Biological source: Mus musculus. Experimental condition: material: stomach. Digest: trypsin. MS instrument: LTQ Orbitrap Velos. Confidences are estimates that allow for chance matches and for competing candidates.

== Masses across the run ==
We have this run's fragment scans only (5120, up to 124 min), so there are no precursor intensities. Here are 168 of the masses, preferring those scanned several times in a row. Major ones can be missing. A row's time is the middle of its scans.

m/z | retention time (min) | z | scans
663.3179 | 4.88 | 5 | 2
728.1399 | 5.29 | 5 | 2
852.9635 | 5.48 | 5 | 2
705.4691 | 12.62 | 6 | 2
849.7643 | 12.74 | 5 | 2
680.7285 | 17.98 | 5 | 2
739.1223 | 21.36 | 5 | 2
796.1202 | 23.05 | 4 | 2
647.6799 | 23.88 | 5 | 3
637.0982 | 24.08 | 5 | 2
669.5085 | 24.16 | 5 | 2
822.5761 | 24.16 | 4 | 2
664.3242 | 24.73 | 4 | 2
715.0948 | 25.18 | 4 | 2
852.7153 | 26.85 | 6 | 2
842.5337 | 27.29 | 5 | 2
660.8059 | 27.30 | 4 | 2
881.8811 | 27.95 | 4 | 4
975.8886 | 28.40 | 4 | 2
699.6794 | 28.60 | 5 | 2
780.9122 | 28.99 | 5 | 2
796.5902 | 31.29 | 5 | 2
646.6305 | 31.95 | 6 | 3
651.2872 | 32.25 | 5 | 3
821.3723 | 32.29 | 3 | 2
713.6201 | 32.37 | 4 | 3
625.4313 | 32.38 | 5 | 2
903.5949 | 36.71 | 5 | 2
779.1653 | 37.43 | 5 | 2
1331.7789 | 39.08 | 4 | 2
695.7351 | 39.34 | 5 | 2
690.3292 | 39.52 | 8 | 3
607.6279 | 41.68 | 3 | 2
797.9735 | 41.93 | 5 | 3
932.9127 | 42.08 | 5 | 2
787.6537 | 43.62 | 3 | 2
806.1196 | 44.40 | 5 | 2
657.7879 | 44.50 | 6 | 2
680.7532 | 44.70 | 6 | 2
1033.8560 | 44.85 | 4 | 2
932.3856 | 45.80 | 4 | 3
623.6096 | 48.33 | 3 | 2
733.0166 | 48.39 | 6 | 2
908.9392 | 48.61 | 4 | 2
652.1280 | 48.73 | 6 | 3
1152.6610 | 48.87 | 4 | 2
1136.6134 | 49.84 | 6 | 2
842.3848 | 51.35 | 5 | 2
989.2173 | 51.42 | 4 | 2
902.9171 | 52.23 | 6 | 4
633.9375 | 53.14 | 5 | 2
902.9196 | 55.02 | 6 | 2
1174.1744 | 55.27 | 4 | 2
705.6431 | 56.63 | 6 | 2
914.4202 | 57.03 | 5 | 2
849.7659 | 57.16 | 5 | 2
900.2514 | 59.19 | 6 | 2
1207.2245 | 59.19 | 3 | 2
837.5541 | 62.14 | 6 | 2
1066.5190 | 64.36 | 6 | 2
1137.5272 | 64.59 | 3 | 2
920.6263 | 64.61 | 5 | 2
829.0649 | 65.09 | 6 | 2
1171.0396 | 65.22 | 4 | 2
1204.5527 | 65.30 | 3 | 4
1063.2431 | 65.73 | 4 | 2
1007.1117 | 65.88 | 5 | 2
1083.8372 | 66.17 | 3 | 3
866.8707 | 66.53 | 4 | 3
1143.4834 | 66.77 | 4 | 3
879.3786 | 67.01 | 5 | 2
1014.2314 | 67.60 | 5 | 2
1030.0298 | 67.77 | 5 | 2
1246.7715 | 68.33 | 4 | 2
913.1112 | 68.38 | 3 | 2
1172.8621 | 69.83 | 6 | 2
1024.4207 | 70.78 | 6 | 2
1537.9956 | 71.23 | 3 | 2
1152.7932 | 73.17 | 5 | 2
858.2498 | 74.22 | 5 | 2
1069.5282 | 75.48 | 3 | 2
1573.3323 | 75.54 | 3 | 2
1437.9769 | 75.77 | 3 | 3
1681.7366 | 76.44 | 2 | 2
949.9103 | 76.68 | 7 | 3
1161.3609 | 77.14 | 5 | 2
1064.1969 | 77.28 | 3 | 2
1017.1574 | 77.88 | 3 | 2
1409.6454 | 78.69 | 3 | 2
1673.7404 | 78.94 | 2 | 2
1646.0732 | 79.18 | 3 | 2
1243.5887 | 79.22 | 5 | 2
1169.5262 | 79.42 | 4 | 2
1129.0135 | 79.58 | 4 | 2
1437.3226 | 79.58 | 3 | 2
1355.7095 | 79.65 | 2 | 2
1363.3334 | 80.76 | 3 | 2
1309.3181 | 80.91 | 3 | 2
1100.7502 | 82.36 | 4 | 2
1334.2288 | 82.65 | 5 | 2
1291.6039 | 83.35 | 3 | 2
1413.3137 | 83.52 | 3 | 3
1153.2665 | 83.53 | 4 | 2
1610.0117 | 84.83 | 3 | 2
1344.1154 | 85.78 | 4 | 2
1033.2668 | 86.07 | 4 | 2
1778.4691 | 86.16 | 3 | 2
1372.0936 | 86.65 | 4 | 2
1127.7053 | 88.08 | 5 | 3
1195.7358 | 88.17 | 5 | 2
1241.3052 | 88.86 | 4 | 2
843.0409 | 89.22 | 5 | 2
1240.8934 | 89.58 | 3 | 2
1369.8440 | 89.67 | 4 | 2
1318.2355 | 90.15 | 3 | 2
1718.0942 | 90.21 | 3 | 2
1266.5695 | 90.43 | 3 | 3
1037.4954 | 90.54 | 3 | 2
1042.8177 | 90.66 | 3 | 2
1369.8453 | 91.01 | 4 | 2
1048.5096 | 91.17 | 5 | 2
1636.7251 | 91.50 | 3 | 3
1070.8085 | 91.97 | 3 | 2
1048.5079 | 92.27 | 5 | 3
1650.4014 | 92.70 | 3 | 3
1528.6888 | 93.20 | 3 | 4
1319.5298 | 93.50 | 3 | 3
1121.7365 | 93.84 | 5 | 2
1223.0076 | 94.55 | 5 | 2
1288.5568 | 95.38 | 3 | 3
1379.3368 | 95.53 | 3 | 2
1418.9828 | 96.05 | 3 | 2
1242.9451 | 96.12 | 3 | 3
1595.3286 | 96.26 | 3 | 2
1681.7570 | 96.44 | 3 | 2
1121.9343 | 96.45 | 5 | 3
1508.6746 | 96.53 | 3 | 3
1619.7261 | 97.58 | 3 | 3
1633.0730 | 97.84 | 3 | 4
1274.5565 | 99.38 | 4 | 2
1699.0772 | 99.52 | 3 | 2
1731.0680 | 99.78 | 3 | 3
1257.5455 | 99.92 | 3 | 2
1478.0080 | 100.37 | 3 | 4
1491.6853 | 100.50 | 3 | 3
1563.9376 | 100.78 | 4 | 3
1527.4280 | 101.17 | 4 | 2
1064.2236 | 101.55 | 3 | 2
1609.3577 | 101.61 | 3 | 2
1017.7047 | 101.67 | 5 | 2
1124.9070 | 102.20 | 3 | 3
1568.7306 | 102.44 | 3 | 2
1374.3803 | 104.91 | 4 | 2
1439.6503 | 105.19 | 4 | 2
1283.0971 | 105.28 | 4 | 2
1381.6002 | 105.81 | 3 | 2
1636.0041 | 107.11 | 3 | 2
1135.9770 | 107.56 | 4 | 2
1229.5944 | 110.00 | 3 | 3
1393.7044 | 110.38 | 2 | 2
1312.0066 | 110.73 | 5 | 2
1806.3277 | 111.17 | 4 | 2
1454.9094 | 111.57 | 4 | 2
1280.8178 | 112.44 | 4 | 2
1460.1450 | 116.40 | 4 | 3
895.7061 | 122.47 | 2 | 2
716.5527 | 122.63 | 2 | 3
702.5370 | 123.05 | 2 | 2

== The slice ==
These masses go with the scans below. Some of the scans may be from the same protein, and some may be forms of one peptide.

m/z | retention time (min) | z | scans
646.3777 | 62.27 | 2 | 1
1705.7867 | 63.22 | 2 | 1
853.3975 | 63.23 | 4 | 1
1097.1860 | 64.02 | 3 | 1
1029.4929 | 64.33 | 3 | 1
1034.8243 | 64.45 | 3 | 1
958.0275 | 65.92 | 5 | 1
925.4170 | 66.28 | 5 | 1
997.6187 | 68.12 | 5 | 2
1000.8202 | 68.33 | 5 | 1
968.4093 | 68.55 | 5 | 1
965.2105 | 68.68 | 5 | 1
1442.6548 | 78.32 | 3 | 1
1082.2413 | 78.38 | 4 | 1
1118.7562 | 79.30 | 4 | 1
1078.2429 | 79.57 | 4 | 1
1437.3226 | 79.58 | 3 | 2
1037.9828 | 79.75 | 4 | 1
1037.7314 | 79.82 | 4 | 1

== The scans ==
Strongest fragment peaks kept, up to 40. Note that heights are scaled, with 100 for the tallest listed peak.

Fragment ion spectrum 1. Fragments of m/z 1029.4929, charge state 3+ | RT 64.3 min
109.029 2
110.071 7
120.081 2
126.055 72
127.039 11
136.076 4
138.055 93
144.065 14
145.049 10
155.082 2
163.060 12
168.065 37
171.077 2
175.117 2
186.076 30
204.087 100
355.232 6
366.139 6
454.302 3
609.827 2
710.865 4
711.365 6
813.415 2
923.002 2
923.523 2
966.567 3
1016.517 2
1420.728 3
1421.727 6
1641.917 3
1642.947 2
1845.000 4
Top candidate: LLQVVYLHSNNITK plus an N-glycan near 1445 Da; its composition is open
Reliability: 0.90
From: Biglycan (Bgn, P28653)
Explained peaks: 204.087: ox HexNAc; 138.055: ox HexNAc fragment; 168.065: ox HexNAc-2H2O; 186.076: ox HexNAc-H2O; 144.065: ox HexNAc fragment; 110.071: imm H; 366.139: ox HexHexNAc; 355.232: b3; 1845.000: Y1; 136.076: imm Y; 1641.917: Y0; 454.302: b4; 966.567: b8; 813.415: y7; 923.002: Y1++

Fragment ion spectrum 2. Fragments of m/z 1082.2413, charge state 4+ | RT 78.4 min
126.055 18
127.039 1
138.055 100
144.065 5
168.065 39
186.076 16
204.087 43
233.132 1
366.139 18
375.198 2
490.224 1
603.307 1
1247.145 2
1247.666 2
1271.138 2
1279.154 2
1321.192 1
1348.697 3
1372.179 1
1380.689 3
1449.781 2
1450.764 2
Top candidate: unidentified

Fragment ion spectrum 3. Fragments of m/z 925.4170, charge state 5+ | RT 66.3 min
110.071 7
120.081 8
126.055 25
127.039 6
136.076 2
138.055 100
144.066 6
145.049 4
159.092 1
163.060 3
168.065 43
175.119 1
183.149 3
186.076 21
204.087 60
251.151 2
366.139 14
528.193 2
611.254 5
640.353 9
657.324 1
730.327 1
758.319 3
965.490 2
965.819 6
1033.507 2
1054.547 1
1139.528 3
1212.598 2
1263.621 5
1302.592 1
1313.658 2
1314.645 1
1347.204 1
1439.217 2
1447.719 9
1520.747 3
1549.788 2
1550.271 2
Top candidate: LHSLRN(+1930.69)ATEGLWTGTGLEDHGLASR via the M+1 peak
Reliability: 0.90
From: Laminin subunit beta-3 (Lamb3, Q61087)
Explained peaks: 138.055: ox HexNAc fragment; 204.087: ox HexNAc; 168.065: ox HexNAc-2H2O; 186.076: ox HexNAc-H2O; 366.139: ox HexHexNAc; 1447.719: Y1++; 640.353: y6; 110.071: imm H; 965.819: Y1+++ isotope; 144.066: ox HexNAc fragment; 1520.747: Y1+Fuc++; 1313.658: y13; 965.490: Y1+++; 1212.598: y12; 528.193: ox Hex2HexNAc; 251.151: b2; 657.324: y13++; 175.119: y1; 159.092: imm W; 1054.547: y10

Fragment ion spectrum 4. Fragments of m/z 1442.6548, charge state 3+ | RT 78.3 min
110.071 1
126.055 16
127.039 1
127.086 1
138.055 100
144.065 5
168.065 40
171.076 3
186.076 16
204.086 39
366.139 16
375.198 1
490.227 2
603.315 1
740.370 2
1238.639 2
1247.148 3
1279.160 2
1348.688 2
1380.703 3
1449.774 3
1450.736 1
Top candidate: M(+15.99)IENGSLSFLPTLRELHLDNNK plus an N-glycan near 1769 Da; its composition is open
Reliability: 0.90
From: Biglycan (Bgn, P28653)
Explained peaks: 138.055: ox HexNAc fragment; 168.065: ox HexNAc-2H2O; 204.086: ox HexNAc; 366.139: ox HexHexNAc; 186.076: ox HexNAc-H2O; 144.065: ox HexNAc fragment; 1380.703: Y1++; 1449.774: y12; 1279.160: Y0++; 490.227: y4; 740.370: y6; 110.071: imm H; 603.315: y5; 375.198: y3

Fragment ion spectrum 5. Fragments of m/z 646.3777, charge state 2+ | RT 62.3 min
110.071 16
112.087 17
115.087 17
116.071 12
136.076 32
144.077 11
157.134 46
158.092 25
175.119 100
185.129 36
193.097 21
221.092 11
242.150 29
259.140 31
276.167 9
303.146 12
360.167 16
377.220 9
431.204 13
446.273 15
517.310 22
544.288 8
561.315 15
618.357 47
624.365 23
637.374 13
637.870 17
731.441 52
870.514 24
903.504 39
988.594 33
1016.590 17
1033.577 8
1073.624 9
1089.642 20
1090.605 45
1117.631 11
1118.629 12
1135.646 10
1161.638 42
Top candidate: IAGYRLTAGLTR
Reliability: 0.99
From: Fibronectin (Fn1, P11276)
Explained peaks: 175.119: y1; 731.441: y7; 618.357: y6; 157.134: a2; 1090.605: y10-NH3; 1161.638: y11-NH3; 903.504: b9; 185.129: b2; 988.594: a10; 136.076: imm Y; 259.140: y2-NH3; 242.150: b3; 158.092: y1-NH3; 870.514: y8-NH3; 517.310: y5; 193.097: internal GY-CO; 1089.642: a11; 637.870: p-NH3++; 112.087: imm R-NH3; 1016.590: b10; 561.315: b5; 446.273: y4; 637.374: p-H2O++; 1118.629: b11 isotope; 1117.631: b11; 221.092: internal GY; 276.167: y2; 544.288: b5-NH3; 1033.577: y9-NH3

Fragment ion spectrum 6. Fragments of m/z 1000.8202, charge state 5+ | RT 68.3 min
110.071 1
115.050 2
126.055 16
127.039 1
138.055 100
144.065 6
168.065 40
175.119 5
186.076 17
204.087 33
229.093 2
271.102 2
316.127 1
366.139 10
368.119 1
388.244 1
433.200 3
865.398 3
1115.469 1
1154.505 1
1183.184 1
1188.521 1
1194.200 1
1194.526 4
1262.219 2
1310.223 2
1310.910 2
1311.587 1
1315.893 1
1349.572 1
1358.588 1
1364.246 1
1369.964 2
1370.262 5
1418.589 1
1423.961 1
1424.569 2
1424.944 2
Top candidate: GGNSNGALC(+57.02)HFPFLYNNRN(+1622.58)YTDC(+57.02)TSEGRR
Reliability: 0.90
From: Fibronectin (Fn1, P11276)
Explained peaks: 138.055: ox HexNAc fragment; 168.065: ox HexNAc-2H2O; 204.087: ox HexNAc; 186.076: ox HexNAc-H2O; 366.139: ox HexHexNAc; 144.065: ox HexNAc fragment; 175.119: y1; 1194.526: b12-H2O; 865.398: y7; 433.200: y7++; 229.093: b3; 115.050: b2; 1315.893: Y3+++; 1358.588: y11; 1194.200: Y1+++; 1423.961: Y5+++; 110.071: imm H; 1115.469: b11; 388.244: y3; 316.127: b4

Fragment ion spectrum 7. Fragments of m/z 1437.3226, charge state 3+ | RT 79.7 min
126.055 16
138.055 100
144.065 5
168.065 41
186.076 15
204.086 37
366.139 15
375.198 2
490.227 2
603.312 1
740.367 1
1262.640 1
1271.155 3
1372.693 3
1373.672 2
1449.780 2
Top candidate: MIENGSLSFLPTLRELHLDNNK with an N-glycan of about 1769 Da, composition not settled
Reliability: 0.90
From: Biglycan (Bgn, P28653)
Explained peaks: 138.055: ox HexNAc fragment; 168.065: ox HexNAc-2H2O; 204.086: ox HexNAc; 366.139: ox HexHexNAc; 186.076: ox HexNAc-H2O; 144.065: ox HexNAc fragment; 1372.693: Y1++; 1271.155: Y0++; 490.227: y4; 375.198: y3; 1449.780: y12; 740.367: y6; 603.312: y5

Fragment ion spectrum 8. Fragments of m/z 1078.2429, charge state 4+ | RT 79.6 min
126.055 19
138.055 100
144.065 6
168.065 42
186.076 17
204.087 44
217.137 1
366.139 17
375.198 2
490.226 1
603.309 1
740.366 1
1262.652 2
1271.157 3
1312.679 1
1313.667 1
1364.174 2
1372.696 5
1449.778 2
Top candidate: MIENGSLSFLPTLRELHLDNNK, glycosylated (about 1769 Da of glycan, composition uncertain)
Reliability: 0.90
From: Biglycan (Bgn, P28653)
Explained peaks: 138.055: ox HexNAc fragment; 204.087: ox HexNAc; 168.065: ox HexNAc-2H2O; 366.139: ox HexHexNAc; 186.076: ox HexNAc-H2O; 144.065: ox HexNAc fragment; 1372.696: Y1++; 1271.157: Y0++; 375.198: y3; 1449.778: y12; 217.137: a2; 603.309: y5; 740.366: y6; 490.226: y4

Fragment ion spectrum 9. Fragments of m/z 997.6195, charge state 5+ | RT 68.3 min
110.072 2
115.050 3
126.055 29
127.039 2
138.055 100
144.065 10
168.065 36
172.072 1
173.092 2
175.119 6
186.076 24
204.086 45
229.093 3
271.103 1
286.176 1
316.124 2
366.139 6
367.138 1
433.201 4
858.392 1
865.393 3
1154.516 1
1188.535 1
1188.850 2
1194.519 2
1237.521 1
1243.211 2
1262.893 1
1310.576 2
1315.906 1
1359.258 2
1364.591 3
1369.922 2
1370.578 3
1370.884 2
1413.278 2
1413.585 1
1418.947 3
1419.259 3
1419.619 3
Top candidate: no confident match

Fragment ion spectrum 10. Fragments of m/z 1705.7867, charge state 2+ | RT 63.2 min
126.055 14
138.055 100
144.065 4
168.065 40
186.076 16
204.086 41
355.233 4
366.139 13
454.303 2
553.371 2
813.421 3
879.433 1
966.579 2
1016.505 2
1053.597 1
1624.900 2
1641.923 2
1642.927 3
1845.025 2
Top candidate: LLQVVYLHSNNITK, glycosylated (about 1769 Da of glycan, composition uncertain)
Reliability: 0.90
From: Biglycan (Bgn, P28653)
Explained peaks: 138.055: ox HexNAc fragment; 204.086: ox HexNAc; 168.065: ox HexNAc-2H2O; 186.076: ox HexNAc-H2O; 366.139: ox HexHexNAc; 355.233: b3; 144.065: ox HexNAc fragment; 1642.927: Y0 isotope; 813.421: y7; 1641.923: Y0; 454.303: b4; 1845.025: Y1; 966.579: b8; 553.371: b5

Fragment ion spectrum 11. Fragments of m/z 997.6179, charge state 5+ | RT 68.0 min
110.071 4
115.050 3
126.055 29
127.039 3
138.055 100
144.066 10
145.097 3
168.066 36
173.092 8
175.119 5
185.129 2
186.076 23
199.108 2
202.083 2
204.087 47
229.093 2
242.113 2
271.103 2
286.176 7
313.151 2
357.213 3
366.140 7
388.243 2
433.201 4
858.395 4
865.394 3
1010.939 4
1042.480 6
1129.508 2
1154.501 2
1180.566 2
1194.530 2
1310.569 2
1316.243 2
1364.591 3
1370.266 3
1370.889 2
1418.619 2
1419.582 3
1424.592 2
Top candidate: none found

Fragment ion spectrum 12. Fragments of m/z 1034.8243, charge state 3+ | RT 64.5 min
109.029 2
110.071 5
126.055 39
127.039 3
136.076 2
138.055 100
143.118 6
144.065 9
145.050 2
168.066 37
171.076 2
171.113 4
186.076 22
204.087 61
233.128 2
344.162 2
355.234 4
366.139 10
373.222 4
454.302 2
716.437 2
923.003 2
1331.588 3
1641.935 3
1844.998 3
Top candidate: LLQVVYLHSNN(+1460.53)ITK
Reliability: 0.90
From: Biglycan (Bgn, P28653)
Explained peaks: 138.055: ox HexNAc fragment; 204.087: ox HexNAc; 168.066: ox HexNAc-2H2O; 186.076: ox HexNAc-H2O; 366.139: ox HexHexNAc; 144.065: ox HexNAc fragment; 110.071: imm H; 355.234: b3; 1844.998: Y1; 1641.935: Y0; 923.003: Y1++; 454.302: b4; 136.076: imm Y; 716.437: b6

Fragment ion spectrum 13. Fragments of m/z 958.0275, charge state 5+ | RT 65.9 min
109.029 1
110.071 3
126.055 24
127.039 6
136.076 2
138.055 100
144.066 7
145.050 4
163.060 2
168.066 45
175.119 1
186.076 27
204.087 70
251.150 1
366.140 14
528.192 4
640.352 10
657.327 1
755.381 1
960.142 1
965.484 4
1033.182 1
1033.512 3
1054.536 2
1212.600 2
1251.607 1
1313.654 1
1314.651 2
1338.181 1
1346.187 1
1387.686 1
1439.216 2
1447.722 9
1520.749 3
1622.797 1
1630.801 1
Top candidate: LHSLRN(+2092.75)ATEGLWTGTGLEDHGLASR via the M+2 peak
Reliability: 0.90
From: Laminin subunit beta-3 (Lamb3, Q61087)
Explained peaks: 138.055: ox HexNAc fragment; 204.087: ox HexNAc; 168.066: ox HexNAc-2H2O; 186.076: ox HexNAc-H2O; 366.140: ox HexHexNAc; 640.352: y6; 1447.722: Y1++; 144.066: ox HexNAc fragment; 528.192: ox Hex2HexNAc; 965.484: Y1+++; 1520.749: Y1+Fuc++; 110.071: imm H; 1033.512: Y2+++ isotope; 1212.600: y12; 1314.651: y13 isotope; 1054.536: y10; 1313.654: y13; 1346.187: Y0++; 175.119: y1; 251.150: b2; 1033.182: Y2+++; 755.381: y7; 657.327: y13++

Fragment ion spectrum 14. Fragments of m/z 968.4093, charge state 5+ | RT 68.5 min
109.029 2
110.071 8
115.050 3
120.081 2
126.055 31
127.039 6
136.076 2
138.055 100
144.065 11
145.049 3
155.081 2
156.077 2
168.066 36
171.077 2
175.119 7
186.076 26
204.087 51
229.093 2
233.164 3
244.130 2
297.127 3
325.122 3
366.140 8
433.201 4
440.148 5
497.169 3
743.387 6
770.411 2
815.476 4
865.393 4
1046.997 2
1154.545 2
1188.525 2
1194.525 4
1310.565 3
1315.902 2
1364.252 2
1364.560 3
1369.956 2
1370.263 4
Top candidate: not identified

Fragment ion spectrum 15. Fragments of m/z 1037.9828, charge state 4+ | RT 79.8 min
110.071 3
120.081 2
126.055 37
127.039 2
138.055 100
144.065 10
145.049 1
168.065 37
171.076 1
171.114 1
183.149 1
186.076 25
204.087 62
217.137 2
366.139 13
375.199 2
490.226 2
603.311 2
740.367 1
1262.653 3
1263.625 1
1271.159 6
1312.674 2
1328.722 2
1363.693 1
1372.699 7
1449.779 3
Top candidate: MIENGSLSFLPTLRELHLDNNK with an N-glycan of about 1607 Da, composition not settled, taking the precursor as the M+1 isotope peak
Reliability: 0.90
From: Biglycan (Bgn, P28653)
Explained peaks: 138.055: ox HexNAc fragment; 204.087: ox HexNAc; 168.065: ox HexNAc-2H2O; 186.076: ox HexNAc-H2O; 366.139: ox HexHexNAc; 144.065: ox HexNAc fragment; 1372.699: Y1++; 1271.159: Y0++; 110.071: imm H; 1449.779: y12; 120.081: imm F; 375.199: y3; 217.137: a2; 603.311: y5; 490.226: y4; 740.367: y6

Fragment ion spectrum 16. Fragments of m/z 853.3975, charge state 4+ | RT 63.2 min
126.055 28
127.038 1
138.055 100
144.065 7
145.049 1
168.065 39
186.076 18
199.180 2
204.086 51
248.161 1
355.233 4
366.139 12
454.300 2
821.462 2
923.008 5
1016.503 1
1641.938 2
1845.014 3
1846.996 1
Top candidate: LLQVVYLHSNNITK carrying about 1769 Da of N-glycan of unsettled composition
Reliability: 0.90
From: Biglycan (Bgn, P28653)
Explained peaks: 138.055: ox HexNAc fragment; 204.086: ox HexNAc; 168.065: ox HexNAc-2H2O; 186.076: ox HexNAc-H2O; 366.139: ox HexHexNAc; 144.065: ox HexNAc fragment; 923.008: Y1++; 355.233: b3; 1845.014: Y1; 1641.938: Y0; 454.300: b4; 199.180: a2; 821.462: Y0++; 248.161: y2

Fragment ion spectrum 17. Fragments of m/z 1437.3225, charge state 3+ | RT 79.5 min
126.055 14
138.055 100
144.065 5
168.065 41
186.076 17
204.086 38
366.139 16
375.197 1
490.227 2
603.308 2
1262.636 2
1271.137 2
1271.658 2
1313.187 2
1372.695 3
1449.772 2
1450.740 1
Top candidate: none found

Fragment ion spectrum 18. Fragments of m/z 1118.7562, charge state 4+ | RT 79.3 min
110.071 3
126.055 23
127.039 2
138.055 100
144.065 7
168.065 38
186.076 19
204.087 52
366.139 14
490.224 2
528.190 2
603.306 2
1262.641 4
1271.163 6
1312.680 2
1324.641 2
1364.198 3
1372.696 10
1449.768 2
Top candidate: unknown

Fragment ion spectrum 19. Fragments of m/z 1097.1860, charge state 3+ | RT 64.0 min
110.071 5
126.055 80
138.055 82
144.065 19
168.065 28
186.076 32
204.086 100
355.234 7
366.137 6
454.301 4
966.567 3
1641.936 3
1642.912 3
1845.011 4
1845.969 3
Top candidate: LLQVVYLHSNNITK with an N-glycan of about 1648 Da, composition not settled
Reliability: 0.90
From: Biglycan (Bgn, P28653)
Explained peaks: 204.086: ox HexNAc; 138.055: ox HexNAc fragment; 186.076: ox HexNAc-H2O; 168.065: ox HexNAc-2H2O; 144.065: ox HexNAc fragment; 355.234: b3; 366.137: ox HexHexNAc; 110.071: imm H; 454.301: b4; 1845.011: Y1; 1641.936: Y0; 966.567: b8

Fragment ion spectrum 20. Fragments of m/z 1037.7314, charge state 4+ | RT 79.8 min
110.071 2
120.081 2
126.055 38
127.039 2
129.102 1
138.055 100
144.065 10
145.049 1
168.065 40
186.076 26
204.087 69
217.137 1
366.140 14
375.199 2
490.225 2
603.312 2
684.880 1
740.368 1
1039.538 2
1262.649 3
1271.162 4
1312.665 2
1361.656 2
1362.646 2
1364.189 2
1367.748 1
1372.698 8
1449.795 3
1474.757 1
Top candidate: MIENGSLSFLPTLRELHLDNNK with an N-glycan of about 1607 Da, composition not settled
Reliability: 0.90
From: Biglycan (Bgn, P28653)
Explained peaks: 138.055: ox HexNAc fragment; 204.087: ox HexNAc; 168.065: ox HexNAc-2H2O; 186.076: ox HexNAc-H2O; 366.140: ox HexHexNAc; 144.065: ox HexNAc fragment; 1372.698: Y1++; 1271.162: Y0++; 1449.795: y12; 110.071: imm H; 375.199: y3; 120.081: imm F; 603.312: y5; 490.225: y4; 217.137: a2; 740.368: y6; 129.102: y1-H2O

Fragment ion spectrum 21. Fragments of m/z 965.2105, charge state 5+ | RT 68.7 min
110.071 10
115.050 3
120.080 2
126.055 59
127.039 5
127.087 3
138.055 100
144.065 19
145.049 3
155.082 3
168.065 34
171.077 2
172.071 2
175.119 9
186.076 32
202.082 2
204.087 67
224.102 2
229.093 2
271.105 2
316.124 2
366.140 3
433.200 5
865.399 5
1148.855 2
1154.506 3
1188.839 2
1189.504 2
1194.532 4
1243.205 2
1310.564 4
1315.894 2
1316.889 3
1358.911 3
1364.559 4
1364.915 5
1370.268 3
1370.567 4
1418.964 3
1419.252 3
Top candidate: unassigned

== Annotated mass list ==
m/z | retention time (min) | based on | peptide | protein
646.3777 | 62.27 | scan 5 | IAGYRLTAGLTR | Fn1
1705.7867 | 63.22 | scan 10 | LLQVVYLHSNNITK carrying about 1769 Da of N-glycan of unsettled composition | Bgn
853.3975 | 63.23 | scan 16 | LLQVVYLHSNNITK carrying about 1769 Da of N-glycan of unsettled composition | Bgn
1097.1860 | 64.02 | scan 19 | LLQVVYLHSNNITK carrying about 1648 Da of N-glycan of unsettled composition | Bgn
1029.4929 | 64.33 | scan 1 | LLQVVYLHSNNITK with an N-glycan of about 1445 Da, composition not settled | Bgn
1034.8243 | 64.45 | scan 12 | LLQVVYLHSNN(+1460.53)ITK | Bgn
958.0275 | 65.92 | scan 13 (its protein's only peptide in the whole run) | LHSLRN(+2092.75)ATEGLWTGTGLEDHGLASR via the M+2 peak | Lamb3 (rests on one peptide)
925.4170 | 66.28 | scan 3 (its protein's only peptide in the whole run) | LHSLRN(+1930.69)ATEGLWTGTGLEDHGLASR via the M+1 peak | Lamb3 (rests on one peptide)
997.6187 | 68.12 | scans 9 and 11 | not assigned | -
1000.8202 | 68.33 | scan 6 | GGNSNGALC(+57.02)HFPFLYNNRN(+1622.58)YTDC(+57.02)TSEGRR | Fn1
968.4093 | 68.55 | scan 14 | not assigned | -
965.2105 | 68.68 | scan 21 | not assigned | -
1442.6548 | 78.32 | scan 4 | M(+15.99)IENGSLSFLPTLRELHLDNNK carrying about 1769 Da of N-glycan of unsettled composition | Bgn
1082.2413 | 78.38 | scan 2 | not assigned | -
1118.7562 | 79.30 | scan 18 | not assigned | -
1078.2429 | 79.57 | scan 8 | MIENGSLSFLPTLRELHLDNNK carrying about 1769 Da of N-glycan of unsettled composition | Bgn
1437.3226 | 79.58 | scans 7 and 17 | MIENGSLSFLPTLRELHLDNNK with an N-glycan of about 1769 Da, composition not settled | Bgn
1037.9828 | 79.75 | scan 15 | MIENGSLSFLPTLRELHLDNNK with an N-glycan of about 1607 Da, composition not settled, taking the precursor as the M+1 isotope peak | Bgn
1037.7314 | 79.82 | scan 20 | MIENGSLSFLPTLRELHLDNNK, glycosylated (about 1607 Da of glycan, composition uncertain) | Bgn

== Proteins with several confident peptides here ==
- Scans 1, 4, 7, 8, 10, 12, 15, 16, 19 and 20: 2 peptides of Biglycan (Bgn, P28653). These scans cover residues 268-289 and 302-315 of its 369 residues.
- Scans 5 and 6: 2 peptides of Fibronectin (Fn1, P11276). These scans cover residues 412-440 and 1023-1034 of its 2477 residues.